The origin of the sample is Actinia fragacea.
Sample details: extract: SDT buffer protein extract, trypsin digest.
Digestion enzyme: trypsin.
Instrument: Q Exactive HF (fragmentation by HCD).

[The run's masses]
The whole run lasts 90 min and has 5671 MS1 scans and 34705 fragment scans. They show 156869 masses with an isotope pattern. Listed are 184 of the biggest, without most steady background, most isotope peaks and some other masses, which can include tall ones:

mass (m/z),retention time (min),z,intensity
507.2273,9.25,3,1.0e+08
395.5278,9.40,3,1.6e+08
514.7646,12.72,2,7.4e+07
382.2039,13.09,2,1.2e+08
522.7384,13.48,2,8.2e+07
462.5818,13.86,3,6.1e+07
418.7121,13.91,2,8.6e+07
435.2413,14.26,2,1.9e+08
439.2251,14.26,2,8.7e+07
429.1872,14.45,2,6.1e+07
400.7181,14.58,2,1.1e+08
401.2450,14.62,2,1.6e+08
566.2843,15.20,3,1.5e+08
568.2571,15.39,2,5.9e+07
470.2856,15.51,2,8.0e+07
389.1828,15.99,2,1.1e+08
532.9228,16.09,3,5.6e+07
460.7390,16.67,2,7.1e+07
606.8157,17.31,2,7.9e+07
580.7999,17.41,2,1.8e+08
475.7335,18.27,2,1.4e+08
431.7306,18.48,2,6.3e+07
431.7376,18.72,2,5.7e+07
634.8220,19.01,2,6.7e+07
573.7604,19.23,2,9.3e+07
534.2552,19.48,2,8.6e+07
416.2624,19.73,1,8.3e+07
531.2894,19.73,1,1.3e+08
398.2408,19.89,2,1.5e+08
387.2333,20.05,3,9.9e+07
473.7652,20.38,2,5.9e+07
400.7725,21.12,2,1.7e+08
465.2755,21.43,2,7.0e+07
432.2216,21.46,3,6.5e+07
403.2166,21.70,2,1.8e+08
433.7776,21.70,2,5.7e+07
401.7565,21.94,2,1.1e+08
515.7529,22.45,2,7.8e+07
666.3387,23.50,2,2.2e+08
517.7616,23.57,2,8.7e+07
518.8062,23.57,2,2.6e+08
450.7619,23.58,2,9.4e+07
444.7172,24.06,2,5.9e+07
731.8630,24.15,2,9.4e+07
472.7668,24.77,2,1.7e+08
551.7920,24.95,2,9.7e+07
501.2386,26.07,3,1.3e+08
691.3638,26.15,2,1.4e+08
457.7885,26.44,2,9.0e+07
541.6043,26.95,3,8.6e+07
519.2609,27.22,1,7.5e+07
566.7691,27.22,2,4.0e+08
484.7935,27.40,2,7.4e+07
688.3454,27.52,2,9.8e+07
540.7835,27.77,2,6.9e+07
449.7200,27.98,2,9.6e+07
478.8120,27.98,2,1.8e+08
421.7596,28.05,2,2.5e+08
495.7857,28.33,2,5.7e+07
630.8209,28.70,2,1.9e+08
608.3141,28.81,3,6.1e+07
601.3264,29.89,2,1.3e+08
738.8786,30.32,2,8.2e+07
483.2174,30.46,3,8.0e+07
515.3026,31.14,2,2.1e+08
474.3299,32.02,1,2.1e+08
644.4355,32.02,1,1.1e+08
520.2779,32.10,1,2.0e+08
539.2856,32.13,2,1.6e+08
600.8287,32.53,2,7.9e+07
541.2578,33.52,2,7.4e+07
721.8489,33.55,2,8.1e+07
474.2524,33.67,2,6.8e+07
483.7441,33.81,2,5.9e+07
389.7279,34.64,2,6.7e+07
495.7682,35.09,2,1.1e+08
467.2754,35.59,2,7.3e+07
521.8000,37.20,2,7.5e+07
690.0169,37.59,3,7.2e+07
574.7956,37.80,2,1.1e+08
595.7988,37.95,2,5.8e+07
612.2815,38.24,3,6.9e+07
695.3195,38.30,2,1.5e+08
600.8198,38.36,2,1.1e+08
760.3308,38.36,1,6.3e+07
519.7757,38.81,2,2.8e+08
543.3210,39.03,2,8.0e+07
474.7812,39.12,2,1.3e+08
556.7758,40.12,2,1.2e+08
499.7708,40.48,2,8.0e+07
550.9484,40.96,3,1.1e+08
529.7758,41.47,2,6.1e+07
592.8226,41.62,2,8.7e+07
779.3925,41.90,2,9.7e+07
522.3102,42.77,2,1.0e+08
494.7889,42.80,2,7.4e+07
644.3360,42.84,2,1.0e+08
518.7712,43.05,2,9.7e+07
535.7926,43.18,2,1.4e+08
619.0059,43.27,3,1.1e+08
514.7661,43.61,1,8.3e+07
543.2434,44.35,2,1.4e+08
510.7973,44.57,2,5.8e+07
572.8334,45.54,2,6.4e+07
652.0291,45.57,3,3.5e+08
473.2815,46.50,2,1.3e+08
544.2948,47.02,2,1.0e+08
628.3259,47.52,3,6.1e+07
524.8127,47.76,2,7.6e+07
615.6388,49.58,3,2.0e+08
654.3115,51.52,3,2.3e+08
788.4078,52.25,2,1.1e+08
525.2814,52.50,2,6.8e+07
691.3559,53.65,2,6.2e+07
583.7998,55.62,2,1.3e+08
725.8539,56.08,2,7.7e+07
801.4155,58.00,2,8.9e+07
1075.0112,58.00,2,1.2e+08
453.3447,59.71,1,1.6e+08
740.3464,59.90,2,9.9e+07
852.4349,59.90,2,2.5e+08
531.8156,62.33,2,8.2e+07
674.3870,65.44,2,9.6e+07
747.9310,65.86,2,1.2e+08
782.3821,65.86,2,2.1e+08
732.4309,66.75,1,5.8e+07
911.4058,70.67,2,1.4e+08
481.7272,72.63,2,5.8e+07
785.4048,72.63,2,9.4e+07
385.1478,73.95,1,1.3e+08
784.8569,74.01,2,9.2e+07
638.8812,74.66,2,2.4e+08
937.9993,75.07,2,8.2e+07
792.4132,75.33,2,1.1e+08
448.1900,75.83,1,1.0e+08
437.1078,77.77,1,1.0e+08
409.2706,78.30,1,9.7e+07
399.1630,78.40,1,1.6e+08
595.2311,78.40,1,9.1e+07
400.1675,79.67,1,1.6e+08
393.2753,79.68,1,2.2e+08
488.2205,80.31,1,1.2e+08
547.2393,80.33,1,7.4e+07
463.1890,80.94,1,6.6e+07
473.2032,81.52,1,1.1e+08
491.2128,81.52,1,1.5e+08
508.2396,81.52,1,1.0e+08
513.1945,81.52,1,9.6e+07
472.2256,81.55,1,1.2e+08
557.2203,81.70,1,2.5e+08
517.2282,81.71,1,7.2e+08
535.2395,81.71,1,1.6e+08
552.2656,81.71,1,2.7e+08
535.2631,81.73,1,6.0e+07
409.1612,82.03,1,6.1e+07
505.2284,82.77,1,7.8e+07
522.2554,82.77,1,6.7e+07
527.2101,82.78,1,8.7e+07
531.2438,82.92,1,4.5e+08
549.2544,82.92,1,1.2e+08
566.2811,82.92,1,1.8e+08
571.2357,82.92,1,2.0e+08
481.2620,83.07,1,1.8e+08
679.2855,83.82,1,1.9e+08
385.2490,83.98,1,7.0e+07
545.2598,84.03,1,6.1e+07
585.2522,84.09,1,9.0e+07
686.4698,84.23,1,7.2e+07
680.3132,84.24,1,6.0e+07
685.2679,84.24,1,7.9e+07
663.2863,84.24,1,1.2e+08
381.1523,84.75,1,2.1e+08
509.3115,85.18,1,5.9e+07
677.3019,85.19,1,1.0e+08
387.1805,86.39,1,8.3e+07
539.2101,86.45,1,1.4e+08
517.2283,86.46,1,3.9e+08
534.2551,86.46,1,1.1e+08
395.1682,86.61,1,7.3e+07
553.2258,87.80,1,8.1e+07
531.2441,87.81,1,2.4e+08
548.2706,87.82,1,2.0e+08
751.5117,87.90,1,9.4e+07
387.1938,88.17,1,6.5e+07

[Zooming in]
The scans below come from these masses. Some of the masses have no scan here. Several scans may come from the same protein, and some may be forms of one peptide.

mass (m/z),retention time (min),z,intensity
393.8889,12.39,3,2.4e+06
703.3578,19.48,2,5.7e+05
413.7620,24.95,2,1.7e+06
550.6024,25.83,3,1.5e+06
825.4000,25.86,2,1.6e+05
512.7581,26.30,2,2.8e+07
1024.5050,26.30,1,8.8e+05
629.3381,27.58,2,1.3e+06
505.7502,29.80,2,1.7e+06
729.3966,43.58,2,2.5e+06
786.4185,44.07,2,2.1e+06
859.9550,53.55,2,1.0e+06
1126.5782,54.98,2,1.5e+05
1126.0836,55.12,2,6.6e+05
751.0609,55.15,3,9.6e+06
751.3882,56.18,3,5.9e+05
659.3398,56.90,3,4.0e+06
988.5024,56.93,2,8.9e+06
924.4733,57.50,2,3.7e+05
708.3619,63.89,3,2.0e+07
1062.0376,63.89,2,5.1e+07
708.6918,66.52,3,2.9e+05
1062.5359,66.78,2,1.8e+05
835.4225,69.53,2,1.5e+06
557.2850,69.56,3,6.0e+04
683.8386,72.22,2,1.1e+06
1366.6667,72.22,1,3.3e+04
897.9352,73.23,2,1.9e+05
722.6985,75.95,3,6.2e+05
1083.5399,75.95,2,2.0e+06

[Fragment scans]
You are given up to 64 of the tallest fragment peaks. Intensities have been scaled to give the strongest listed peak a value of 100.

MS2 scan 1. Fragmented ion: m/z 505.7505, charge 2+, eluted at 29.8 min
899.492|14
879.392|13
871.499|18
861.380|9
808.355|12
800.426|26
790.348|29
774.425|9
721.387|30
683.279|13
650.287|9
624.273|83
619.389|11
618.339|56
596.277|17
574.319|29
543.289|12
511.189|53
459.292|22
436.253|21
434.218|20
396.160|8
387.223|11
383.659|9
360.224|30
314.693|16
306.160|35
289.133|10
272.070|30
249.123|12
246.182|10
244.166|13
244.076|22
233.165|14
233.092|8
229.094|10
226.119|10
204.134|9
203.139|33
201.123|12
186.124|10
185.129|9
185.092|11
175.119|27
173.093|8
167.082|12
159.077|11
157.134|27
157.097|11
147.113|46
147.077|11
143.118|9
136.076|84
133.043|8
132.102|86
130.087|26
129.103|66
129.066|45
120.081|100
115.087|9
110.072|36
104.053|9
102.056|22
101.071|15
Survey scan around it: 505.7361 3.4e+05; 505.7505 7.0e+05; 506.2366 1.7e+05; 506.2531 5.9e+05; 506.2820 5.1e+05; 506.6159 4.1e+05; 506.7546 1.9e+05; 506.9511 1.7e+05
Plausible peptides:
  SGNHDLPSAI - 99%
Source protein: 50 kDa hatching enzyme-like (LOC116289245, A0A6P8H6G9, Actinia tenebrosa)
Labelled peaks: {"y1": 132.102, "y2": 203.139, "y4": 387.223, "b4": 396.160, "b5": 511.189, "b6": 624.273, "b8": 808.355, "b9": 879.392, "y2-H2O": 185.129, "b8-H2O": 790.348, "b9-H2O": 861.380, "a6": 596.277, "imm. H": 110.072}

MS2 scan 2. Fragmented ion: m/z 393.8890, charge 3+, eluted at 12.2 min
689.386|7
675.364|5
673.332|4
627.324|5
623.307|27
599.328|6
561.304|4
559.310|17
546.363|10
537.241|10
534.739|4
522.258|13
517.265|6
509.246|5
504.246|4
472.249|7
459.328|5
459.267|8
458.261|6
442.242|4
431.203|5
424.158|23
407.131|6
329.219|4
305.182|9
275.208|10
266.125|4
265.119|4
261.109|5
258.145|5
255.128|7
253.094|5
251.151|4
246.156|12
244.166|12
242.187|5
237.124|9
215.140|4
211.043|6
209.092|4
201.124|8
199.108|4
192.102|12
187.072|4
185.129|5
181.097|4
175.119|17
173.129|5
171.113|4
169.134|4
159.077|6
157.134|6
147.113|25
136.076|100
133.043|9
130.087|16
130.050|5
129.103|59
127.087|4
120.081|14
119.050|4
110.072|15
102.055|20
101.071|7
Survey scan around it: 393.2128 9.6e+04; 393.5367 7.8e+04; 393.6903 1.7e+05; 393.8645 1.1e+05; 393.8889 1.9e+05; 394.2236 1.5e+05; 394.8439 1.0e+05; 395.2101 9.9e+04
Plausible peptides:
  GNHDLPSAIKK - 99%
Source protein: 50 kDa hatching enzyme-like (LOC116289245, A0A6P8H6G9, Actinia tenebrosa)
Labelled peaks: {"y1": 147.113, "y2": 275.208, "y4": 459.328, "y5": 546.363, "b4": 424.158, "b5": 537.241, "y1-H2O": 129.103, "y1-NH3": 130.087, "b4-NH3": 407.131, "a5": 509.246, "imm. H": 110.072}

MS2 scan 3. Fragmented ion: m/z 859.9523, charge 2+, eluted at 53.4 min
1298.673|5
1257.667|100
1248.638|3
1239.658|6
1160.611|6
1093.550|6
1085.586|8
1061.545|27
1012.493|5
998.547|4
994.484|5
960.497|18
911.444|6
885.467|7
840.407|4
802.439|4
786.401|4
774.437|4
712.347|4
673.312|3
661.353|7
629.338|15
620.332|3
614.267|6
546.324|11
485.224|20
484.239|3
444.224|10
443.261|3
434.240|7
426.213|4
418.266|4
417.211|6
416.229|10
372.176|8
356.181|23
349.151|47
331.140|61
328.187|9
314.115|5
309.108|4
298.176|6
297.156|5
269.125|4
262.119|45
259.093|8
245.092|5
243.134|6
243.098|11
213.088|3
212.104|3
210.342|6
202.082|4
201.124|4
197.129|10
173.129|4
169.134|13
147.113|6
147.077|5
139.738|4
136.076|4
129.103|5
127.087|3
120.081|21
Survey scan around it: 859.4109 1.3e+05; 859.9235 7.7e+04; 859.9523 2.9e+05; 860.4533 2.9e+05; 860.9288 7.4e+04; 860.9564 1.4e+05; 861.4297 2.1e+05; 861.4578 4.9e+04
Plausible peptides:
  FNSLPVTGELDQATVK - 99%
Source protein: 50 kDa hatching enzyme-like (LOC116289245, A0A6P8H6G9, Actinia tenebrosa)
Labelled peaks: {"y1": 147.113, "y4": 418.266, "y5": 546.324, "y6": 661.353, "y7": 774.437, "y9": 960.497, "y10": 1061.545, "y11": 1160.611, "y12": 1257.667, "y12^2+": 629.338, "b2": 262.119, "b3": 349.151, "y1-H2O": 129.103, "y8-H2O": 885.467, "y12-H2O": 1239.658, "y12-H2O^2+": 620.332, "b2-NH3": 245.092, "b3-H2O": 331.140, "b4-H2O": 444.224, "internal-PV-CO": 169.134, "internal-SL-CO": 173.129, "internal-PV": 197.129, "internal-SL": 201.124, "internal-NS": 202.082, "internal-EL": 243.134, "internal-SLP": 298.176, "internal-PVTGE": 484.239, "imm. F": 120.081}

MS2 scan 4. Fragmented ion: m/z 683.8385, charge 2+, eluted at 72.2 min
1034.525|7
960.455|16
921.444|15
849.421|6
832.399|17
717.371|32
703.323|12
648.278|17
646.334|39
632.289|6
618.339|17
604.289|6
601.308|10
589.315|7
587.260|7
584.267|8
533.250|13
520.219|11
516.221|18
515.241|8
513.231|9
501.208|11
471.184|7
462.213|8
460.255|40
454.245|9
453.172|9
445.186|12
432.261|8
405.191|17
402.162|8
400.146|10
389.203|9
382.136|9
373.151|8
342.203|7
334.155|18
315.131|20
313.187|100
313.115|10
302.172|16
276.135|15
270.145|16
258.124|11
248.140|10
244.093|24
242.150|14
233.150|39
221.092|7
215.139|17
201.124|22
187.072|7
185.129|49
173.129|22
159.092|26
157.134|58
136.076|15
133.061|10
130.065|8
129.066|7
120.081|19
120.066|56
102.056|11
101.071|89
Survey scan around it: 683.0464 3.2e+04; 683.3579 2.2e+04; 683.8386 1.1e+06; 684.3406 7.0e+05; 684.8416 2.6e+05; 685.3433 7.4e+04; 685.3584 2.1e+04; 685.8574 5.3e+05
Plausible peptides:
  ALQFWADQSSLT - 99%
Source protein: 50 kDa hatching enzyme-like (LOC116289245, A0A6P8H6G9, Actinia tenebrosa)
Labelled peaks: {"y1": 120.066, "y2": 233.150, "b2": 185.129, "b3": 313.187, "b4": 460.255, "b5": 646.334, "b6": 717.371, "b7": 832.399, "b8": 960.455, "y1-H2O": 102.056, "y2-H2O": 215.139, "y3-H2O": 302.172, "y4-H2O": 389.203, "y6-H2O": 632.289, "y7-H2O": 703.323, "a2": 157.134, "a4": 432.261, "a5": 618.339, "internal-SL-CO": 173.129, "internal-AD": 187.072, "internal-SL": 201.124, "internal-LQ": 242.150, "internal-DQ": 244.093, "internal-QF-CO": 248.140, "internal-WA": 258.124, "internal-QF": 276.135, "internal-ADQ": 315.131, "internal-FW": 334.155, "internal-WAD": 373.151, "internal-ADQS": 402.162, "internal-FWA": 405.191, "internal-QFW": 462.213, "internal-WADQ": 501.208, "internal-FWAD": 520.219, "internal-QFWA": 533.250, "imm. Q": 101.071, "imm. F": 120.081, "imm. W": 159.092}

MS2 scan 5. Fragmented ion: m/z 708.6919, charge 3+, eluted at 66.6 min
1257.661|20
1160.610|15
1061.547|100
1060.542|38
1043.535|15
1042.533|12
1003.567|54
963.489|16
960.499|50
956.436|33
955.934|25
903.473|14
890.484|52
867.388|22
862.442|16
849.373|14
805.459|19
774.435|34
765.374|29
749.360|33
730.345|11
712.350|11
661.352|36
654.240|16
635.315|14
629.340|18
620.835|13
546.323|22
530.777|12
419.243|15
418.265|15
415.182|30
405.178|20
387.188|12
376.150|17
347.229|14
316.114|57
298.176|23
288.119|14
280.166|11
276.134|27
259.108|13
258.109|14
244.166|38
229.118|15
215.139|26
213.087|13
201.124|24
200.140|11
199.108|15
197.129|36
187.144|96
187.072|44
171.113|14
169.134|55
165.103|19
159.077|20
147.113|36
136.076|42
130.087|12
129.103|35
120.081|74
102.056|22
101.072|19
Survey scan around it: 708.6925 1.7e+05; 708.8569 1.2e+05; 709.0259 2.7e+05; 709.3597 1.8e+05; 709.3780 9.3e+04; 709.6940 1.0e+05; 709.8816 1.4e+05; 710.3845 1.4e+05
Relative to scan 3, this peptide measures about 405.16 Da heavier. Shared peaks include that scan's y5, y6, y7, y9, y10, y11, y12 and y12^2+.
Plausible peptides:
  FQEFN[+0.9840]SLPVTGELDQATVK - 95%
Source protein: 50 kDa hatching enzyme-like (LOC116289245, A0A6P8H6G9, Actinia tenebrosa)
Labelled peaks: {"y1": 147.113, "y3": 347.229, "y4": 418.265, "y5": 546.323, "y6": 661.352, "y7": 774.435, "y8": 903.473, "y9": 960.499, "y10": 1061.547, "y11": 1160.610, "y12": 1257.661, "y12^2+": 629.340, "b2": 276.134, "b3": 405.178, "b7": 867.388, "y1-H2O": 129.103, "y1-NH3": 130.087, "y4-NH3^2+": 201.124, "y10-H2O": 1043.535, "b2-NH3": 259.108, "b7-H2O": 849.373, "internal-SLP-H2O": 280.166, "internal-TGE": 288.119, "internal-SLP": 298.176, "internal-VTGE": 387.188, "internal-GELD": 415.182, "imm. Q": 101.072, "imm. E": 102.056, "imm. F": 120.081}

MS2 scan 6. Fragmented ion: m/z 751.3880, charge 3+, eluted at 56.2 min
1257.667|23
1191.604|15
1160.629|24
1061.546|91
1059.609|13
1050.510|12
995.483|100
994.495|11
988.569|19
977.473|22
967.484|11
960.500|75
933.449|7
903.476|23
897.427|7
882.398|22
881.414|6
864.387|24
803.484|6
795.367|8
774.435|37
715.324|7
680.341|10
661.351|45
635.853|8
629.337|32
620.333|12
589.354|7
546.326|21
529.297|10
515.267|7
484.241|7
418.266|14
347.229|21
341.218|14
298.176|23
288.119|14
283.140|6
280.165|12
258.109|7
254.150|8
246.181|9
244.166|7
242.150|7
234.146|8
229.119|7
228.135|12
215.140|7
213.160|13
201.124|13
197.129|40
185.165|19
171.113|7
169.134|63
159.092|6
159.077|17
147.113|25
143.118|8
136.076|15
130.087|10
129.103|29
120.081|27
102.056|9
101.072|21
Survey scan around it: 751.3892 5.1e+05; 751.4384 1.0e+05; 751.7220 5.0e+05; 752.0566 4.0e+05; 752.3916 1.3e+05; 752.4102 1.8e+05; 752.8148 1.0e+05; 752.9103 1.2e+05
Relative to scan 5, this peptide measures about 128.09 Da heavier. Shared peaks include that scan's y5, y6, y7, y8, y9, y10, y12 and y12^2+. Shifted by that mass: that scan's b7 to 995.483 (b8 here).
Plausible peptides:
  KFQEFN[+0.9840]SLPVTGELDQATVK - 98%
Source protein: 50 kDa hatching enzyme-like (LOC116289245, A0A6P8H6G9, Actinia tenebrosa)
Labelled peaks: {"y1": 147.113, "y2": 246.181, "y3": 347.229, "y4": 418.266, "y5": 546.326, "y6": 661.351, "y7": 774.435, "y8": 903.476, "y9": 960.500, "y10": 1061.546, "y12": 1257.667, "y12^2+": 629.337, "b5": 680.341, "b6": 795.367, "b7": 882.398, "b8": 995.483, "b10": 1191.604, "y1-H2O": 129.103, "y1-NH3": 130.087, "y4-NH3^2+": 201.124, "y5-NH3": 529.297, "y12-H2O^2+": 620.333, "b7-H2O": 864.387, "b8-H2O": 977.473, "a8": 967.484, "internal-TG": 159.077, "internal-PV-CO": 169.134, "internal-PV": 197.129, "internal-LD": 229.119, "internal-QE": 258.109, "internal-SLP-H2O": 280.165, "internal-TGE": 288.119, "internal-SLP": 298.176, "internal-PVTGE": 484.241, "imm. Q": 101.072, "imm. E": 102.056, "imm. F": 120.081}

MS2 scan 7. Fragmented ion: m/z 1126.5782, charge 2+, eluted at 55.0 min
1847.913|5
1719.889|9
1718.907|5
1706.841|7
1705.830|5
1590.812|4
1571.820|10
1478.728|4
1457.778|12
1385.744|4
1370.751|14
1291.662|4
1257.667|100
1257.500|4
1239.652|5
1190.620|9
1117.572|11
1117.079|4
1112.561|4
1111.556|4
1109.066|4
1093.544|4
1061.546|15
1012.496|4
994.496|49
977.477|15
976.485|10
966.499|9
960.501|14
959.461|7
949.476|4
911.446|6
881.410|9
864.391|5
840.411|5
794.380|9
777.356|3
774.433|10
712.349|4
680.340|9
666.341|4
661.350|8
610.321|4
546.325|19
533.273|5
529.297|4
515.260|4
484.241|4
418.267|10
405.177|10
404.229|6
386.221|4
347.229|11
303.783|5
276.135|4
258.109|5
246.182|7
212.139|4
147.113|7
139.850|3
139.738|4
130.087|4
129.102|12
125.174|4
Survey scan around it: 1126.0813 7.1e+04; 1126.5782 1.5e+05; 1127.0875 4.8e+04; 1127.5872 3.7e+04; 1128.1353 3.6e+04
Plausible peptides:
  KFQEFNSLPVTGELDQATVK isolated at M+1 - 90%
Source protein: 50 kDa hatching enzyme-like (LOC116289245, A0A6P8H6G9, Actinia tenebrosa)
Labelled peaks: {"y1": 147.113, "y2": 246.182, "y3": 347.229, "y4": 418.267, "y5": 546.325, "y6": 661.350, "y7": 774.433, "y9": 960.501, "y10": 1061.546, "y12": 1257.667, "y13": 1370.751, "y14": 1457.778, "y15": 1571.820, "y16": 1718.907, "y17": 1847.913, "b3": 404.229, "b4": 533.273, "b5": 680.340, "b6": 794.380, "b7": 881.410, "b8": 994.496, "b10": 1190.620, "b11": 1291.662, "b14": 1590.812, "b15": 1705.830, "y1-H2O": 129.102, "y1-NH3": 130.087, "y5-NH3": 529.297, "y12-H2O": 1239.652, "b3-H2O": 386.221, "b4-H2O": 515.260, "b6-NH3": 777.356, "b7-NH3": 864.391, "b8-H2O": 976.485, "b8-NH3": 977.477, "b12-NH3^2+": 666.341, "a8": 966.499, "precursor-H2O^2+": 1117.079, "precursor-NH3^2+": 1117.572, "internal-QE": 258.109, "internal-FQ": 276.135, "internal-FQE": 405.177, "internal-PVTGE": 484.241, "b15 isotope": 1706.841}

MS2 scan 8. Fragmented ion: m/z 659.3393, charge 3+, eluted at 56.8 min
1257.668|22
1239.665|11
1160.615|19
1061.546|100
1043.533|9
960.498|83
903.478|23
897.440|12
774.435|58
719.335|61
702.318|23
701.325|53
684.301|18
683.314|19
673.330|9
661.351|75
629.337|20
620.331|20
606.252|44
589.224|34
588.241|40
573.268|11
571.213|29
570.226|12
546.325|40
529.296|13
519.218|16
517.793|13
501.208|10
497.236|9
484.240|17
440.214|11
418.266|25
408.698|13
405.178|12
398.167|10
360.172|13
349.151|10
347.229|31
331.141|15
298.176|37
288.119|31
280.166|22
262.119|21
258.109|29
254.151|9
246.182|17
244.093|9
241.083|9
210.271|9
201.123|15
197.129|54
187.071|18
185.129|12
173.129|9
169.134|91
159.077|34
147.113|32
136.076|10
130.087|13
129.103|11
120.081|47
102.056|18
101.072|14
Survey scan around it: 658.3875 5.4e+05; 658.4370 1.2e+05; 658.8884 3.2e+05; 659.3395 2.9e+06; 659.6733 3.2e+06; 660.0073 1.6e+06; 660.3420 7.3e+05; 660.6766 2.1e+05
Relative to scan 3, this peptide measures about 257.11 Da heavier. Recurring here: that scan's y5, y6, y7, y9, y10, y11, y12 and y12^2+. Shifted by that mass: that scan's b2 to 519.218 (b4 here), b3 to 606.252 (b5 here).
Plausible peptides:
  QEFNSLPVTGELDQATVK - 99%
Source protein: 50 kDa hatching enzyme-like (LOC116289245, A0A6P8H6G9, Actinia tenebrosa)
Labelled peaks: {"y1": 147.113, "y2": 246.182, "y3": 347.229, "y4": 418.266, "y5": 546.325, "y6": 661.351, "y7": 774.435, "y8": 903.478, "y9": 960.498, "y10": 1061.546, "y11": 1160.615, "y12": 1257.668, "y12^2+": 629.337, "b2": 258.109, "b3": 405.178, "b4": 519.218, "b5": 606.252, "b6": 719.335, "y1-H2O": 129.103, "y1-NH3": 130.087, "y4-NH3^2+": 201.123, "y5-NH3": 529.296, "y10-H2O": 1043.533, "y12-H2O": 1239.665, "y12-H2O^2+": 620.331, "b2-NH3": 241.083, "b4-H2O": 501.208, "b5-H2O": 588.241, "b5-NH3": 589.224, "b6-H2O": 701.325, "b8-H2O": 897.440, "a1": 101.072, "internal-TG": 159.077, "internal-PV-CO": 169.134, "internal-GE": 187.071, "internal-PV": 197.129, "internal-DQ": 244.093, "internal-FN": 262.119, "internal-SLP-H2O": 280.166, "internal-TGE": 288.119, "internal-SLP": 298.176, "internal-FNS-H2O": 331.141, "internal-FNS": 349.151, "internal-PVTGE": 484.240, "imm. E": 102.056, "imm. F": 120.081}

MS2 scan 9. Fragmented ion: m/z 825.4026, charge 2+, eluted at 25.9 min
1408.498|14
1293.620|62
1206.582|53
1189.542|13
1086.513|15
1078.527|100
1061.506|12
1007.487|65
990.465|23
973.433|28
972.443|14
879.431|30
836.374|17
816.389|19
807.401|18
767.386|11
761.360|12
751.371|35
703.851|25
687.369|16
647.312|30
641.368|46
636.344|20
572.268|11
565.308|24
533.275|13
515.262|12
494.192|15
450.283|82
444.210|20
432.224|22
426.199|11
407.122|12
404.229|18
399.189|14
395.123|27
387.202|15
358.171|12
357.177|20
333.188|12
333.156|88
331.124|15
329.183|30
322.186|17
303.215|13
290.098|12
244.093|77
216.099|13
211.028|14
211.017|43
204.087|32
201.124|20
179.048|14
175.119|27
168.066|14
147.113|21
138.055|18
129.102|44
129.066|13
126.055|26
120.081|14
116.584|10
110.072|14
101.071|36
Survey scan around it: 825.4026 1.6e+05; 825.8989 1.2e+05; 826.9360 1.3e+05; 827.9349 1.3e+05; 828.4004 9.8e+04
Plausible peptides:
  GADLSQAQQDADFRK - 99%
Source protein: 50 kDa hatching enzyme-like (LOC116289245, A0A6P8H6G9, Actinia tenebrosa)
Labelled peaks: {"y1": 147.113, "y2": 303.215, "y3": 450.283, "y4": 565.308, "y5": 636.344, "y6": 751.371, "y7": 879.431, "y8": 1007.487, "y9": 1078.527, "y10": 1206.582, "y11": 1293.620, "y11^2+": 647.312, "y12^2+": 703.851, "y13^2+": 761.360, "b2": 129.066, "b3": 244.093, "b4": 357.177, "b5": 444.210, "b6": 572.268, "y1-H2O": 129.102, "y8-NH3": 990.465, "y9-NH3": 1061.506, "y10-NH3": 1189.542, "b5-H2O": 426.199, "a2": 101.071, "a3": 216.099, "a4": 329.183, "precursor-H2O^2+": 816.389, "internal-LS": 201.124, "imm. F": 120.081}

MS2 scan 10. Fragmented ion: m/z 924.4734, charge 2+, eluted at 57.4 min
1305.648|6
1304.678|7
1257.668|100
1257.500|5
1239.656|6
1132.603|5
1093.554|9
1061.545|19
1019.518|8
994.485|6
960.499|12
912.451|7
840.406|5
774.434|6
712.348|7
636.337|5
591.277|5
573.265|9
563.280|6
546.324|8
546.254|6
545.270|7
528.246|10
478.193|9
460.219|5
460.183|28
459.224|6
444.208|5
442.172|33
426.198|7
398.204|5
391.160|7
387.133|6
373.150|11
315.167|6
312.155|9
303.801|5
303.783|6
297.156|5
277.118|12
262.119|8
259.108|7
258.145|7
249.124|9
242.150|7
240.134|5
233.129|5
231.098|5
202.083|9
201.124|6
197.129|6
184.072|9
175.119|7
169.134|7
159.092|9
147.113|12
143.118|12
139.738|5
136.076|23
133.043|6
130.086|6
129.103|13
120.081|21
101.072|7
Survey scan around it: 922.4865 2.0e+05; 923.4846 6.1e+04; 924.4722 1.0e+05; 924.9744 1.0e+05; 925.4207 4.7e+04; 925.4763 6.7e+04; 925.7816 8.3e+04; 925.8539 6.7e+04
Relative to scan 8, this peptide measures about 128.06 Da lighter. The peaks in common include scan 8's y1, y5, y7, y9, y10 and y12. Moved by the same mass: scan 8's b3 to 277.118 (b2 here), b4 to 391.160 (b3 here), b5 to 478.193 (b4 here), b6 to 591.277 (b5 here).
Plausible peptides:
  EFNSLPVTGELDQATVK - 99%
Source protein: 50 kDa hatching enzyme-like (LOC116289245, A0A6P8H6G9, Actinia tenebrosa)
Labelled peaks: {"y1": 147.113, "y5": 546.324, "y7": 774.434, "y9": 960.499, "y10": 1061.545, "y12": 1257.668, "b2": 277.118, "b3": 391.160, "b4": 478.193, "b5": 591.277, "y1-H2O": 129.103, "y1-NH3": 130.086, "y12-H2O": 1239.656, "b2-H2O": 259.108, "b3-H2O": 373.150, "b4-H2O": 460.183, "b5-H2O": 573.265, "a2": 249.124, "a5": 563.280, "internal-PV-CO": 169.134, "internal-NS-H2O": 184.072, "internal-PV": 197.129, "internal-SL": 201.124, "internal-NS": 202.083, "internal-VTG-H2O": 240.134, "internal-VTG": 258.145, "internal-FN": 262.119, "internal-NSL-H2O": 297.156, "internal-NSL": 315.167, "imm. Q": 101.072, "imm. F": 120.081}

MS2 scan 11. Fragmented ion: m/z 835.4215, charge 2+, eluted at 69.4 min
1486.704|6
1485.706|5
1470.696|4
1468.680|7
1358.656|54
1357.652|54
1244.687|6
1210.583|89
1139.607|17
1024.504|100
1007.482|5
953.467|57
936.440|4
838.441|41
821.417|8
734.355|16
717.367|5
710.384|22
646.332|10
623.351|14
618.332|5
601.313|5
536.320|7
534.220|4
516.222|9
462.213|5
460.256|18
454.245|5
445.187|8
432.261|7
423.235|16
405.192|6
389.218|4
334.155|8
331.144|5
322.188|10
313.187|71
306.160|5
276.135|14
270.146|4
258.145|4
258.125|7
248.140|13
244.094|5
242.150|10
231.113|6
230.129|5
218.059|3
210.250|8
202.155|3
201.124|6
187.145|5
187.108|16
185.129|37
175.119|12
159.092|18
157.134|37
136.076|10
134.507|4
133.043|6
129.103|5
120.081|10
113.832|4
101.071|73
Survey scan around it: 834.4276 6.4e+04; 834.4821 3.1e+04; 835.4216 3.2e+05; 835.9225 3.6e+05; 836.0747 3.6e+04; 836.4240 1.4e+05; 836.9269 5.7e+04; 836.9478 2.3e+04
Compared with scan 4, the neutral mass is about 303.17 Da heavier. Recurring here: that scan's b2, b3, b4, b5 and b6. Shifted by that mass: scan 4's y1 to 423.235 (y3 here), y2 to 536.320 (y4 here).
Plausible peptides:
  ALQFWADQSSLTFR - 99%
Source protein: 50 kDa hatching enzyme-like (LOC116289245, A0A6P8H6G9, Actinia tenebrosa)
Labelled peaks: {"y1": 175.119, "y2": 322.188, "y3": 423.235, "y4": 536.320, "y5": 623.351, "y6": 710.384, "y7": 838.441, "y8": 953.467, "y9": 1024.504, "y10": 1210.583, "y11": 1357.652, "y12": 1485.706, "b2": 185.129, "b3": 313.187, "b4": 460.256, "b5": 646.332, "b6": 717.367, "y7-NH3": 821.417, "y8-NH3": 936.440, "y9-NH3": 1007.482, "y12-NH3": 1468.680, "y12-H2O^2+": 734.355, "a2": 157.134, "a4": 432.261, "internal-SL": 201.124, "internal-WA-CO": 230.129, "internal-LQ": 242.150, "internal-DQ": 244.094, "internal-QF-CO": 248.140, "internal-WA": 258.125, "internal-QF": 276.135, "internal-FW-CO": 306.160, "internal-FW": 334.155, "internal-LQF": 389.218, "internal-FWA": 405.192, "internal-QFW": 462.213, "imm. Q": 101.071, "imm. F": 120.081, "imm. W": 159.092, "y11 isotope": 1358.656, "y12 isotope": 1486.704}

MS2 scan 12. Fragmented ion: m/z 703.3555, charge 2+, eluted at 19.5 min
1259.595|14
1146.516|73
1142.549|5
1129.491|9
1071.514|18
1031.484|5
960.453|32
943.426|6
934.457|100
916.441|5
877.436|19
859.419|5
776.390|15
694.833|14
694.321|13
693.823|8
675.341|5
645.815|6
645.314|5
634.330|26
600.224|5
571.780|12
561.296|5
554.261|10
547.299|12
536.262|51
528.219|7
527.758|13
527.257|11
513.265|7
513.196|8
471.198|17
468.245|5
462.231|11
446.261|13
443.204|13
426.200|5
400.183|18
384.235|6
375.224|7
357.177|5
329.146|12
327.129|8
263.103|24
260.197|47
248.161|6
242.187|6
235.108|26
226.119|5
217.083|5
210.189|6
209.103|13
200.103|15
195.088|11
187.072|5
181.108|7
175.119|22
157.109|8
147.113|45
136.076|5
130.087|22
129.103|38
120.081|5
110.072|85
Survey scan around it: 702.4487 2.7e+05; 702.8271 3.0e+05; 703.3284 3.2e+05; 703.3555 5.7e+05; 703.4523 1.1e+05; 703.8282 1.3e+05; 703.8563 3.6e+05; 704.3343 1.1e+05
Plausible peptides:
  RQVYSPNDADLK - 99%
Source protein: 50 kDa hatching enzyme-like (LOC116289245, A0A6P8H6G9, Actinia tenebrosa)
Labelled peaks: {"y1": 147.113, "y2": 260.197, "y3": 375.224, "y4": 446.261, "y8": 859.419, "b3": 384.235, "b4": 547.299, "b5": 634.330, "b8": 960.453, "b9": 1031.484, "b10": 1146.516, "b11": 1259.595, "y1-H2O": 129.103, "y1-NH3": 130.087, "y2-H2O": 242.187, "b8-NH3": 943.426, "b10-NH3": 1129.491, "internal-PND": 327.129, "internal-PNDAD": 513.196, "imm. Y": 136.076}

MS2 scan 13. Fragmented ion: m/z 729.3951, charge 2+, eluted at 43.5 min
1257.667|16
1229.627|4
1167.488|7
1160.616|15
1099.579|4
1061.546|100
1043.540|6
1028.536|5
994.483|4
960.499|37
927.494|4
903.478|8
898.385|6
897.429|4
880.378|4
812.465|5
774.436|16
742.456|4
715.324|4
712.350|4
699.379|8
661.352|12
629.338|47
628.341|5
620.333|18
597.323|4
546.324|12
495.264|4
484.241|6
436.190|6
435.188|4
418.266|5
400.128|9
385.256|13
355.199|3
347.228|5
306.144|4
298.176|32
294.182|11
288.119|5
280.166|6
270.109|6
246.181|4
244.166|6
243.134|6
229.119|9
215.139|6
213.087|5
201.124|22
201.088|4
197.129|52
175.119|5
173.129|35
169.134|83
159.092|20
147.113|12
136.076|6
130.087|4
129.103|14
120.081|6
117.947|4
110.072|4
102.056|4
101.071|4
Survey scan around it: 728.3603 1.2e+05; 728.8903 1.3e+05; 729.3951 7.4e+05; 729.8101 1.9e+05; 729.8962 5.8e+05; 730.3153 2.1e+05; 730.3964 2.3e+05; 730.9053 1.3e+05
Relative to scan 3, the neutral mass is about 261.11 Da lighter. Recurring here: scan 3's y5, y6, y7, y9, y10, y11, y12 and y12^2+.
Plausible peptides:
  SLPVTGELDQATVK - 99%
Source protein: 50 kDa hatching enzyme-like (LOC116289245, A0A6P8H6G9, Actinia tenebrosa)
Labelled peaks: {"y1": 147.113, "y2": 246.181, "y3": 347.228, "y4": 418.266, "y5": 546.324, "y6": 661.352, "y7": 774.436, "y8": 903.478, "y9": 960.499, "y10": 1061.546, "y11": 1160.616, "y12": 1257.667, "y12^2+": 629.338, "b2": 201.124, "b3": 298.176, "y1-H2O": 129.103, "y1-NH3": 130.087, "y10-H2O": 1043.540, "y12-H2O^2+": 620.333, "b3-H2O": 280.166, "a2": 173.129, "internal-PV-CO": 169.134, "internal-PV": 197.129, "internal-EL-CO": 215.139, "internal-LD": 229.119, "internal-EL": 243.134, "internal-TGE-H2O": 270.109, "internal-TGE": 288.119, "internal-PVTG": 355.199, "internal-PVTGE": 484.241, "internal-PVTGEL": 597.323, "imm. Q": 101.071, "imm. E": 102.056}

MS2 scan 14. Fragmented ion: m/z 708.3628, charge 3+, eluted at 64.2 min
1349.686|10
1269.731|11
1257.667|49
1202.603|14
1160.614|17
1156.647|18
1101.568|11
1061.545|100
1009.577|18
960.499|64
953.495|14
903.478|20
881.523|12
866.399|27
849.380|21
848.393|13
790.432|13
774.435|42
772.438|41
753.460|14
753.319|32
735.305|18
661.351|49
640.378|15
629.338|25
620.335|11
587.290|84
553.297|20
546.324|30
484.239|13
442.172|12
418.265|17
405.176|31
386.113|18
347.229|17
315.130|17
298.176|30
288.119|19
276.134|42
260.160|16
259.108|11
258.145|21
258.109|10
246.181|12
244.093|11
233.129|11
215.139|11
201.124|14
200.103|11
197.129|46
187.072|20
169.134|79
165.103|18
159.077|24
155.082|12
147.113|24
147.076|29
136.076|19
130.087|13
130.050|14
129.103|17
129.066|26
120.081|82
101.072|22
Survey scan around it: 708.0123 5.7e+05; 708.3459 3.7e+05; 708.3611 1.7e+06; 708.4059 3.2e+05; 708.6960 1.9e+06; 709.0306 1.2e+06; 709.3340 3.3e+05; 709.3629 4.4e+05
Compared with scan 5, the neutral mass is about 0.99 Da lighter. The peaks in common include that scan's y6, y7, y8, y9, y10, y11, y12 and y12^2+. Shifted by that mass: that scan's b7 to 866.399.
Plausible peptides:
  FQEFNSLPVTGELDQATVK - 99%
Source protein: 50 kDa hatching enzyme-like (LOC116289245, A0A6P8H6G9, Actinia tenebrosa)
Labelled peaks: {"y1": 147.113, "y2": 246.181, "y3": 347.229, "y4": 418.265, "y5": 546.324, "y6": 661.351, "y7": 774.435, "y8": 903.478, "y9": 960.499, "y10": 1061.545, "y11": 1160.614, "y12": 1257.667, "y12^2+": 629.338, "b2": 276.134, "b3": 405.176, "b6": 753.319, "b7": 866.399, "y1-H2O": 129.103, "y1-NH3": 130.087, "y4-NH3^2+": 201.124, "y12-H2O^2+": 620.335, "b2-NH3": 259.108, "b6-H2O": 735.305, "b7-H2O": 848.393, "b7-NH3": 849.380, "internal-TG": 159.077, "internal-PV-CO": 169.134, "internal-GE": 187.072, "internal-PV": 197.129, "internal-QA": 200.103, "internal-DQ": 244.093, "internal-QE": 258.109, "internal-VTG": 258.145, "internal-TGE": 288.119, "internal-SLP": 298.176, "internal-DQA": 315.130, "internal-PVTGE": 484.239, "imm. Q": 101.072, "imm. F": 120.081}

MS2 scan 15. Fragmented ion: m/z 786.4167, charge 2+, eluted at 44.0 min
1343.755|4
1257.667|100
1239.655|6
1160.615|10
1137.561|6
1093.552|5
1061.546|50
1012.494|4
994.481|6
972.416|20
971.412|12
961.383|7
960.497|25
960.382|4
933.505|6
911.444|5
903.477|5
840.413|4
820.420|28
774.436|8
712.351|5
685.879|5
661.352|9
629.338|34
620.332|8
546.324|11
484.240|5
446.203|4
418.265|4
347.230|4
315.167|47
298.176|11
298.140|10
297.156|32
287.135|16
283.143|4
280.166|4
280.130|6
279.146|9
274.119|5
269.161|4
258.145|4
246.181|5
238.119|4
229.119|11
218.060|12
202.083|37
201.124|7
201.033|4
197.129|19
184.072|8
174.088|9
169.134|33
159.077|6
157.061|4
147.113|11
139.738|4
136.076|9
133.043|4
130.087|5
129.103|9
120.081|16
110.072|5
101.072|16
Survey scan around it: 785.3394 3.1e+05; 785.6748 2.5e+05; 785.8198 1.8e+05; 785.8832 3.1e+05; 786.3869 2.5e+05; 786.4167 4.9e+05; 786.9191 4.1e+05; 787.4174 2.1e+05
Against scan 13, the neutral mass is about 114.04 Da heavier. Recurring here: scan 13's y6, y7, y8, y9, y10, y11, y12 and y12^2+. Moved by the same mass: scan 13's b2 to 315.167 (b3 here).
Plausible peptides:
  NSLPVTGELDQATVK - 99%
Source protein: 50 kDa hatching enzyme-like (LOC116289245, A0A6P8H6G9, Actinia tenebrosa)
Labelled peaks: {"y1": 147.113, "y2": 246.181, "y3": 347.230, "y4": 418.265, "y5": 546.324, "y6": 661.352, "y7": 774.436, "y8": 903.477, "y9": 960.497, "y10": 1061.546, "y11": 1160.615, "y12": 1257.667, "y12^2+": 629.338, "y13^2+": 685.879, "b2": 202.083, "b3": 315.167, "y1-H2O": 129.103, "y1-NH3": 130.087, "y12-H2O": 1239.655, "y12-H2O^2+": 620.332, "b2-H2O": 184.072, "b3-H2O": 297.156, "b3-NH3": 298.140, "a2": 174.088, "internal-TG": 159.077, "internal-PV-CO": 169.134, "internal-PV": 197.129, "internal-SL": 201.124, "internal-LD": 229.119, "internal-VTG": 258.145, "internal-SLP-H2O": 280.166, "internal-SLP": 298.176, "internal-PVTGE": 484.240, "imm. Q": 101.072}

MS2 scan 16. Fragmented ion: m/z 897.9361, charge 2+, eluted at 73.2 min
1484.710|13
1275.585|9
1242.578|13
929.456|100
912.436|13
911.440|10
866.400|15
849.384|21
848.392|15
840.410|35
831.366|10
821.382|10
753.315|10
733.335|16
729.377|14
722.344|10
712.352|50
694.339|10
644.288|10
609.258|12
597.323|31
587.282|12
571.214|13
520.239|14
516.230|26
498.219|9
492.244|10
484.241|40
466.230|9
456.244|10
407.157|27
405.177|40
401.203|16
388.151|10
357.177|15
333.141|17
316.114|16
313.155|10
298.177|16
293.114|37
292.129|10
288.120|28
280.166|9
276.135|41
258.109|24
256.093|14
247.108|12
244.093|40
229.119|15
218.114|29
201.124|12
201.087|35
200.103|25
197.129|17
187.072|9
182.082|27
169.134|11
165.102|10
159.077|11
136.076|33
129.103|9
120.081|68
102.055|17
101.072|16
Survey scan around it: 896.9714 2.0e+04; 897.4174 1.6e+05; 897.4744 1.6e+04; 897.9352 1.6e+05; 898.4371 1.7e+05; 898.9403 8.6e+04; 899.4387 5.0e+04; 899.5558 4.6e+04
Relative to scan 14, this peptide measures about 328.21 Da lighter. The peaks in common include that scan's b2, b3, b6 and b7. Shifted by that mass: scan 14's y5 to 218.114 (y2 here), y6 to 333.141 (y3 here), y10 to 733.335 (y7 here), y12 to 929.456 (y9 here).
Plausible peptides:
  FQEFNSLPVTGELDQA - 90%
Source protein: 50 kDa hatching enzyme-like (LOC116289245, A0A6P8H6G9, Actinia tenebrosa)
Labelled peaks: {"y2": 218.114, "y3": 333.141, "y7": 733.335, "y9": 929.456, "b2": 276.135, "b3": 405.177, "b6": 753.315, "b7": 866.400, "y2-H2O": 200.103, "y2-NH3": 201.087, "y3-NH3": 316.114, "y9-H2O": 911.440, "y9-NH3": 912.436, "b3-NH3": 388.151, "b7-H2O": 848.392, "b7-NH3": 849.384, "internal-SLP-H2O": 280.166, "internal-TGE": 288.120, "internal-SLP": 298.177, "internal-LDQ": 357.177, "internal-TGEL": 401.203, "internal-PVTGE": 484.241, "internal-PVTGEL": 597.323, "imm. Q": 101.072, "imm. E": 102.055, "imm. F": 120.081}

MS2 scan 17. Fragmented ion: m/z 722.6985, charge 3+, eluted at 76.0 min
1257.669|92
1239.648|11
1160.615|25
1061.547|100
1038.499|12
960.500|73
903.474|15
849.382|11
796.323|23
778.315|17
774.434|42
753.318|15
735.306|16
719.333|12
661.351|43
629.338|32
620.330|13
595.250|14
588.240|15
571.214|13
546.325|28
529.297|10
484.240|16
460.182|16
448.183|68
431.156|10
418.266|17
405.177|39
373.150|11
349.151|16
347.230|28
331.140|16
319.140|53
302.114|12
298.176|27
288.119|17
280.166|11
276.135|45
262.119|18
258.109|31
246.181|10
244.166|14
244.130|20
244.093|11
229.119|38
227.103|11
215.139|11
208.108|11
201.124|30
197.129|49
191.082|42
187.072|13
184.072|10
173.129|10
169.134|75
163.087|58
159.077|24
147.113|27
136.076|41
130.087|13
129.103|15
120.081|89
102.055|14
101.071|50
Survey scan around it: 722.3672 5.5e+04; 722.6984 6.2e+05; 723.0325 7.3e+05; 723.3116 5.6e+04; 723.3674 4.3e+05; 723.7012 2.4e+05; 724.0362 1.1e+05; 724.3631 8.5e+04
Against scan 14, the neutral mass is about 43.01 Da heavier. Recurring here: that scan's y6, y7, y8, y9, y10, y11, y12 and y12^2+. Moved by the same mass: that scan's b2 to 319.140, b3 to 448.183, b6 to 796.323.
Plausible peptides:
  [+43.0058]-FQEFNSLPVTGELDQATVK - 90%
Source protein: 50 kDa hatching enzyme-like (LOC116289245, A0A6P8H6G9, Actinia tenebrosa)
Labelled peaks: {"y1": 147.113, "y2": 246.181, "y3": 347.230, "y4": 418.266, "y5": 546.325, "y6": 661.351, "y7": 774.434, "y8": 903.474, "y9": 960.500, "y10": 1061.547, "y11": 1160.615, "y12": 1257.669, "y12^2+": 629.338, "b1": 191.082, "b2": 319.140, "b3": 448.183, "b4": 595.250, "b6": 796.323, "y1-H2O": 129.103, "y1-NH3": 130.087, "y4-NH3^2+": 201.124, "y5-NH3": 529.297, "y12-H2O": 1239.648, "y12-H2O^2+": 620.330, "b2-NH3": 302.114, "b3-NH3": 431.156, "b6-H2O": 778.315, "a1": 163.087, "internal-TG": 159.077, "internal-PV-CO": 169.134, "internal-GE": 187.072, "internal-PV": 197.129, "internal-LD": 229.119, "internal-DQ": 244.093, "internal-QE": 258.109, "internal-FN": 262.119, "internal-SLP-H2O": 280.166, "internal-TGE": 288.119, "internal-SLP": 298.176, "internal-FNS-H2O": 331.140, "internal-FNS": 349.151, "internal-QEF": 405.177, "internal-PVTGE": 484.240, "imm. Q": 101.071, "imm. E": 102.055, "imm. F": 120.081}

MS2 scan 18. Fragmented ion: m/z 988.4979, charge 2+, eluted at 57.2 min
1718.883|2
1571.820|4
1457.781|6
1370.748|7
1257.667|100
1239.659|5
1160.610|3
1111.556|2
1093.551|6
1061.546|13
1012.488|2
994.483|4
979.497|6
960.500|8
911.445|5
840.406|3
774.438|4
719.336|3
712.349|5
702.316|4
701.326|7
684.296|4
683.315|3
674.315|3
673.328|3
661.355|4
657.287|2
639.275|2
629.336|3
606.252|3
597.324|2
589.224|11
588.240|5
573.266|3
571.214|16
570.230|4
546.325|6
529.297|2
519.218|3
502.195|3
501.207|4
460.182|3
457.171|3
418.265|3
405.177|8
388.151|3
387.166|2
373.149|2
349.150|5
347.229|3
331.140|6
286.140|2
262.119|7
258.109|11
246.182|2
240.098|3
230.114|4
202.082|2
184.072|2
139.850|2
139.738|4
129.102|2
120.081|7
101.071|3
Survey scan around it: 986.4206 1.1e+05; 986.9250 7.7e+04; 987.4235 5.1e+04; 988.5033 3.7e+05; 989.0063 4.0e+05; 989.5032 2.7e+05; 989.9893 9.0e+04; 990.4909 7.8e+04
Same neutral mass as scan 8, in a different charge state and at about the same time. The peaks in common include scan 8's y5, y6, y7, y9, y10, y11, y12 and y12^2+.
Plausible peptides:
  QEFNSLPVTGELDQATVK - 90%
Source protein: 50 kDa hatching enzyme-like (LOC116289245, A0A6P8H6G9, Actinia tenebrosa)
Labelled peaks: {"y2": 246.182, "y3": 347.229, "y4": 418.265, "y5": 546.325, "y6": 661.355, "y7": 774.438, "y9": 960.500, "y10": 1061.546, "y11": 1160.610, "y12": 1257.667, "y12^2+": 629.336, "y13": 1370.748, "y14": 1457.781, "y15": 1571.820, "y16": 1718.883, "b2": 258.109, "b3": 405.177, "b4": 519.218, "b5": 606.252, "b6": 719.336, "y1-H2O": 129.102, "y5-NH3": 529.297, "y12-H2O": 1239.659, "b2-H2O": 240.098, "b3-H2O": 387.166, "b3-NH3": 388.151, "b4-H2O": 501.207, "b4-NH3": 502.195, "b5-H2O": 588.240, "b5-NH3": 589.224, "b6-H2O": 701.326, "b6-NH3": 702.316, "a1": 101.071, "a2": 230.114, "precursor-H2O^2+": 979.497, "internal-NS-H2O": 184.072, "internal-NS": 202.082, "internal-FN": 262.119, "internal-FNS-H2O": 331.140, "internal-FNS": 349.150, "internal-PVTGEL": 597.324, "imm. F": 120.081}

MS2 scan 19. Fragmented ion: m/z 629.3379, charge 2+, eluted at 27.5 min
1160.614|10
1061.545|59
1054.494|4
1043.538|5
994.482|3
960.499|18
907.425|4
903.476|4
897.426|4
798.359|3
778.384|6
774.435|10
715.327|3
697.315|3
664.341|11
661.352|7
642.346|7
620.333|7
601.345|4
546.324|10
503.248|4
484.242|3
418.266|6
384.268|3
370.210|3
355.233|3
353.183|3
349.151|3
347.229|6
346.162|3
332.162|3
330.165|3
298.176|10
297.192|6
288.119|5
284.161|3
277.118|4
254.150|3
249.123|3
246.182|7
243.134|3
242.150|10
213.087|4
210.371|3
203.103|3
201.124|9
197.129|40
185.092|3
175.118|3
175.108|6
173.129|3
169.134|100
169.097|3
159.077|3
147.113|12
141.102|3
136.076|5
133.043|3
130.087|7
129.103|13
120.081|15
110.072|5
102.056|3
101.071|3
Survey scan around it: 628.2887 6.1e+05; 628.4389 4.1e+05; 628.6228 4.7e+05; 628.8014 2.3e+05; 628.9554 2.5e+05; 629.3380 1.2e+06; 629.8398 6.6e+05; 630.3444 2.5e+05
Relative to scan 13, the neutral mass is about 200.11 Da lighter. The peaks in common include scan 13's y4, y5, y6, y7, y8, y9, y10 and y11.
Plausible peptides:
  PVTGELDQATVK - 99%
Source protein: 50 kDa hatching enzyme-like (LOC116289245, A0A6P8H6G9, Actinia tenebrosa)
Labelled peaks: {"y1": 147.113, "y2": 246.182, "y3": 347.229, "y4": 418.266, "y5": 546.324, "y6": 661.352, "y7": 774.435, "y8": 903.476, "y9": 960.499, "y10": 1061.545, "y11": 1160.614, "b2": 197.129, "b3": 298.176, "b5": 484.242, "y1-H2O": 129.103, "y1-NH3": 130.087, "y10-H2O": 1043.538, "b10-H2O": 994.482, "a2": 169.134, "precursor-H2O^2+": 620.333, "internal-TG": 159.077, "internal-VT-CO": 173.129, "internal-VT": 201.124, "internal-EL": 243.134, "internal-TGE": 288.119, "imm. Q": 101.071, "imm. E": 102.056}

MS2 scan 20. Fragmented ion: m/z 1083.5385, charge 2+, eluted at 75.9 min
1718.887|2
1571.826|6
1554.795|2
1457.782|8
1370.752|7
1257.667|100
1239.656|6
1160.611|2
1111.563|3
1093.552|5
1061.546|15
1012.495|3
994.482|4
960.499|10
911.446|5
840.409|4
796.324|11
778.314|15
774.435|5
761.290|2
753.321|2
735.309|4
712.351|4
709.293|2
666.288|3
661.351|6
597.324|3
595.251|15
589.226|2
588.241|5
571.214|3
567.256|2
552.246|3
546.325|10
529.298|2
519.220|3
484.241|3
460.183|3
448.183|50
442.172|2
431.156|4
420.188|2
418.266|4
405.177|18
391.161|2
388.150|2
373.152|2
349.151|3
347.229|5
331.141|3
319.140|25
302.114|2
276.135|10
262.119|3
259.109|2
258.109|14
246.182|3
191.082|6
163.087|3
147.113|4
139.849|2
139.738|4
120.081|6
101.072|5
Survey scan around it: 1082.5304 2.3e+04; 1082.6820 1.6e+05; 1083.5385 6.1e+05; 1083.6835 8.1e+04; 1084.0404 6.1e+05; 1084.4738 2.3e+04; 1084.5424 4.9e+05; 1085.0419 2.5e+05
The same neutral mass as scan 17, in a different charge state and at about the same time. The peaks in common include scan 17's y4, y5, y6, y7, y9, y10, y11 and y12.
Plausible peptides:
  [+43.0058]-FQEFNSLPVTGELDQATVK - 90%
Source protein: 50 kDa hatching enzyme-like (LOC116289245, A0A6P8H6G9, Actinia tenebrosa)
Labelled peaks: {"y1": 147.113, "y2": 246.182, "y3": 347.229, "y4": 418.266, "y5": 546.325, "y6": 661.351, "y7": 774.435, "y9": 960.499, "y10": 1061.546, "y11": 1160.611, "y12": 1257.667, "y13": 1370.752, "y14": 1457.782, "y15": 1571.826, "y16": 1718.887, "b1": 191.082, "b2": 319.140, "b3": 448.183, "b4": 595.251, "b5": 709.293, "b6": 796.324, "y5-NH3": 529.298, "y12-H2O": 1239.656, "y15-NH3": 1554.795, "b2-NH3": 302.114, "b3-NH3": 431.156, "b6-H2O": 778.314, "a1": 163.087, "a3": 420.188, "a4": 567.256, "internal-QE": 258.109, "internal-FN": 262.119, "internal-FNS-H2O": 331.141, "internal-FNS": 349.151, "internal-EFN-H2O": 373.152, "internal-EFN": 391.161, "internal-QEF": 405.177, "internal-PVTGE": 484.241, "internal-QEFN": 519.220, "internal-PVTGEL": 597.324, "imm. Q": 101.072, "imm. F": 120.081}

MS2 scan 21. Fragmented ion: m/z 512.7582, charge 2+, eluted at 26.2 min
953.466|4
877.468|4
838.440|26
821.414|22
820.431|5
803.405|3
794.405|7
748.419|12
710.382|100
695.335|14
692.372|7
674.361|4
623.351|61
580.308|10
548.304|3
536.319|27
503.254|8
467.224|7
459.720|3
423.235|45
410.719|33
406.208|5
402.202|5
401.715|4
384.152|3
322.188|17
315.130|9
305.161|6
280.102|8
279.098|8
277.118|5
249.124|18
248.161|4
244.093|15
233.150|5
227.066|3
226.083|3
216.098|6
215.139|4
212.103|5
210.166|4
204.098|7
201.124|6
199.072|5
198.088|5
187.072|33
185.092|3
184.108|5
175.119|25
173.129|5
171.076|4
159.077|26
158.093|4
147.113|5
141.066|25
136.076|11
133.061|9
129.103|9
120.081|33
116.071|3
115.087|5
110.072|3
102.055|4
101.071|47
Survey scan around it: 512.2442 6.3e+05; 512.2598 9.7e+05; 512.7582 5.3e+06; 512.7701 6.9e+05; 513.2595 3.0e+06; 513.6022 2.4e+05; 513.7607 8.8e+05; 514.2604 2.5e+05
Against scan 11, this peptide measures about 645.33 Da lighter. The peaks in common include scan 11's y1, y2, y3, y4, y5, y6, y7 and y8.
Plausible peptides:
  ADQSSLTFR - 99%
Source protein: 50 kDa hatching enzyme-like (LOC116289245, A0A6P8H6G9, Actinia tenebrosa)
Labelled peaks: {"y1": 175.119, "y2": 322.188, "y3": 423.235, "y4": 536.319, "y5": 623.351, "y6": 710.382, "y7": 838.440, "y8": 953.466, "b2": 187.072, "b3": 315.130, "y1-NH3": 158.093, "y2-NH3": 305.161, "y3-NH3": 406.208, "y6-H2O": 692.372, "y7-H2O": 820.431, "y7-NH3": 821.414, "y7-H2O^2+": 410.719, "b4-H2O": 384.152, "a2": 159.077, "internal-SL-CO": 173.129, "internal-QS-H2O": 198.088, "internal-SL": 201.124, "internal-LT": 215.139, "internal-QS": 216.098, "internal-DQ": 244.093, "internal-TF": 249.124, "imm. Q": 101.071, "imm. F": 120.081}

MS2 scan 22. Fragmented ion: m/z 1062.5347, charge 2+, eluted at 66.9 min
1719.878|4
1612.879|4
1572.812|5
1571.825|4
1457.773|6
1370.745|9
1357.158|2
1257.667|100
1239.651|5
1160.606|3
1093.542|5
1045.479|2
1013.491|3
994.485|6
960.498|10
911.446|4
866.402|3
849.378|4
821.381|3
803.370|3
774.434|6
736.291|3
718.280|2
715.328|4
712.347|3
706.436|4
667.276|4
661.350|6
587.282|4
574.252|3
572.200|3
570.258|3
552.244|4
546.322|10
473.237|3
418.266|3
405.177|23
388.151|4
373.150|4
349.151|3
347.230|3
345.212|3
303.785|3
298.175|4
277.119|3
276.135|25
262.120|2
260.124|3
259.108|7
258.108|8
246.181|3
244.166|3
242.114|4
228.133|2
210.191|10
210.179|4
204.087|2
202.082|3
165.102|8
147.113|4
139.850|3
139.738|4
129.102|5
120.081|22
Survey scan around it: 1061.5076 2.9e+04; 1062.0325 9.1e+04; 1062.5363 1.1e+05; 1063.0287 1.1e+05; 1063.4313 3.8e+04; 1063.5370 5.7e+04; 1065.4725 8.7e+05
Same neutral mass as scan 5, at another charge and at about the same time. The peaks in common include scan 5's y3, y4, y5, y6, y7, y9, y11 and y12.
Plausible peptides:
  FQEFN[+0.9840]SLPVTGELDQATVK - 98%
Source protein: 50 kDa hatching enzyme-like (LOC116289245, A0A6P8H6G9, Actinia tenebrosa)
Labelled peaks: {"y1": 147.113, "y2": 246.181, "y3": 347.230, "y4": 418.266, "y5": 546.322, "y6": 661.350, "y7": 774.434, "y9": 960.498, "y11": 1160.606, "y12": 1257.667, "y13": 1370.745, "y14": 1457.773, "y15": 1572.812, "y16": 1719.878, "b2": 276.135, "b3": 405.177, "b4": 552.244, "b5": 667.276, "y1-H2O": 129.102, "y12-H2O": 1239.651, "b2-NH3": 259.108, "b3-NH3": 388.151, "b6-H2O": 736.291, "b7-H2O": 849.378, "internal-QE": 258.108, "internal-EF": 277.119, "internal-SLP": 298.175, "imm. F": 120.081}

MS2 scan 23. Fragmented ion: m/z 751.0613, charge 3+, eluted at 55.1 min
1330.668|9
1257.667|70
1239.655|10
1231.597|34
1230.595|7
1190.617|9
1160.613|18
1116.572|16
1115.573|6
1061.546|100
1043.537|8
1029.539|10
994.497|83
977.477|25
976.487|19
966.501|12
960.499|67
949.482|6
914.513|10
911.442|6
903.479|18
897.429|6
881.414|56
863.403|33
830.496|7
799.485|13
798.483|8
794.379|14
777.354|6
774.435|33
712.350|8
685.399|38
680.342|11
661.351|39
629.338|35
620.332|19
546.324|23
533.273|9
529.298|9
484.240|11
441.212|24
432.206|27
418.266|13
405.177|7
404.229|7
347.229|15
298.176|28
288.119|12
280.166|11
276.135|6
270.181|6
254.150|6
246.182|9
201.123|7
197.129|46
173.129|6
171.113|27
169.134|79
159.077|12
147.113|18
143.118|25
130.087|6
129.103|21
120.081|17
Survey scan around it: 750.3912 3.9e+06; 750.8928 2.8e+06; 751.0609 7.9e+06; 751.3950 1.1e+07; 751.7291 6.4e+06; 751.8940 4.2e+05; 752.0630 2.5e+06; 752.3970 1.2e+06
Compared with scan 6, this peptide measures about 0.98 Da lighter. Recurring here: scan 6's y5, y6, y7, y8, y9, y10, y12 and y12^2+. Shifted by that mass: that scan's b6 to 794.379, b7 to 881.414, b8 to 994.497, b10 to 1190.617.
Plausible peptides:
  KFQEFNSLPVTGELDQATVK - 99%
Source protein: 50 kDa hatching enzyme-like (LOC116289245, A0A6P8H6G9, Actinia tenebrosa)
Labelled peaks: {"y1": 147.113, "y2": 246.182, "y3": 347.229, "y4": 418.266, "y5": 546.324, "y6": 661.351, "y7": 774.435, "y8": 903.479, "y9": 960.499, "y10": 1061.546, "y11": 1160.613, "y12": 1257.667, "y12^2+": 629.338, "b3": 404.229, "b4": 533.273, "b5": 680.342, "b6": 794.379, "b7": 881.414, "b7^2+": 441.212, "b8": 994.497, "b10": 1190.617, "y1-H2O": 129.103, "y1-NH3": 130.087, "y4-NH3^2+": 201.123, "y5-NH3": 529.298, "y10-H2O": 1043.537, "y12-H2O": 1239.655, "y12-H2O^2+": 620.332, "b6-NH3": 777.354, "b7-H2O": 863.403, "b7-H2O^2+": 432.206, "b8-H2O": 976.487, "b8-NH3": 977.477, "b12-H2O": 1330.668, "a8": 966.501, "internal-TG": 159.077, "internal-PV-CO": 169.134, "internal-PV": 197.129, "internal-FQ": 276.135, "internal-SLP-H2O": 280.166, "internal-TGE": 288.119, "internal-SLP": 298.176, "internal-FQE": 405.177, "internal-PVTGE": 484.240, "imm. F": 120.081}

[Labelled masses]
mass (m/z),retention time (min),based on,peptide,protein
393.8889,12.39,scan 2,GNHDLPSAIKK,50 kDa hatching enzyme-like (A0A6P8H6G9)
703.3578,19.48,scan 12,RQVYSPNDADLK,50 kDa hatching enzyme-like (A0A6P8H6G9)
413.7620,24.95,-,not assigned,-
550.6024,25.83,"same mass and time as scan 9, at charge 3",GADLSQAQQDADFRK,50 kDa hatching enzyme-like (A0A6P8H6G9)
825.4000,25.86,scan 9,GADLSQAQQDADFRK,50 kDa hatching enzyme-like (A0A6P8H6G9)
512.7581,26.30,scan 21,ADQSSLTFR,50 kDa hatching enzyme-like (A0A6P8H6G9)
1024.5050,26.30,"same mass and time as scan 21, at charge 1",ADQSSLTFR,50 kDa hatching enzyme-like (A0A6P8H6G9)
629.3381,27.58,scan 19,PVTGELDQATVK,50 kDa hatching enzyme-like (A0A6P8H6G9)
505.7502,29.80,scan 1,SGNHDLPSAI,50 kDa hatching enzyme-like (A0A6P8H6G9)
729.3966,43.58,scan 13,SLPVTGELDQATVK,50 kDa hatching enzyme-like (A0A6P8H6G9)
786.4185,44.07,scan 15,NSLPVTGELDQATVK,50 kDa hatching enzyme-like (A0A6P8H6G9)
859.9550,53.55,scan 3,FNSLPVTGELDQATVK,50 kDa hatching enzyme-like (A0A6P8H6G9)
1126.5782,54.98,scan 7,KFQEFNSLPVTGELDQATVK isolated at M+1,50 kDa hatching enzyme-like (A0A6P8H6G9)
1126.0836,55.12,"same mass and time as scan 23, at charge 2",KFQEFNSLPVTGELDQATVK,50 kDa hatching enzyme-like (A0A6P8H6G9)
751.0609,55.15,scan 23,KFQEFNSLPVTGELDQATVK,50 kDa hatching enzyme-like (A0A6P8H6G9)
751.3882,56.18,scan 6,KFQEFN[+0.9840]SLPVTGELDQATVK,50 kDa hatching enzyme-like (A0A6P8H6G9)
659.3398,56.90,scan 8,QEFNSLPVTGELDQATVK,50 kDa hatching enzyme-like (A0A6P8H6G9)
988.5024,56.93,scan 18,QEFNSLPVTGELDQATVK,50 kDa hatching enzyme-like (A0A6P8H6G9)
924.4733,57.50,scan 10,EFNSLPVTGELDQATVK,50 kDa hatching enzyme-like (A0A6P8H6G9)
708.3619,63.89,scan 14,FQEFNSLPVTGELDQATVK,50 kDa hatching enzyme-like (A0A6P8H6G9)
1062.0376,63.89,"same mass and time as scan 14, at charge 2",FQEFNSLPVTGELDQATVK,50 kDa hatching enzyme-like (A0A6P8H6G9)
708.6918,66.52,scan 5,FQEFN[+0.9840]SLPVTGELDQATVK,50 kDa hatching enzyme-like (A0A6P8H6G9)
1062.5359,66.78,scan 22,FQEFN[+0.9840]SLPVTGELDQATVK,50 kDa hatching enzyme-like (A0A6P8H6G9)
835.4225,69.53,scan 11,ALQFWADQSSLTFR,50 kDa hatching enzyme-like (A0A6P8H6G9)
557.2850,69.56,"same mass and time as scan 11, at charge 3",ALQFWADQSSLTFR,50 kDa hatching enzyme-like (A0A6P8H6G9)
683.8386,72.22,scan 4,ALQFWADQSSLT,50 kDa hatching enzyme-like (A0A6P8H6G9)
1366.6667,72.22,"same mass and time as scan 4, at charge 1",ALQFWADQSSLT,50 kDa hatching enzyme-like (A0A6P8H6G9)
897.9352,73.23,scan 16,FQEFNSLPVTGELDQA,50 kDa hatching enzyme-like (A0A6P8H6G9)
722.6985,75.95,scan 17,[+43.0058]-FQEFNSLPVTGELDQATVK,50 kDa hatching enzyme-like (A0A6P8H6G9)
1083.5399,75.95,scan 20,[+43.0058]-FQEFNSLPVTGELDQATVK,50 kDa hatching enzyme-like (A0A6P8H6G9)

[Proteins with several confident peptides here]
- Scans 1, 2, 3, 4, 5, 6, 7, 8, 9, 10, 11, 12, 13, 14, 15, 16, 17, 18, 19, 20, 21, 22 and 23: 16 peptides of 50 kDa hatching enzyme-like (LOC116289245, A0A6P8H6G9, Actinia tenebrosa). These scans cover residues 38-68 and 108-147 of its 302 residues.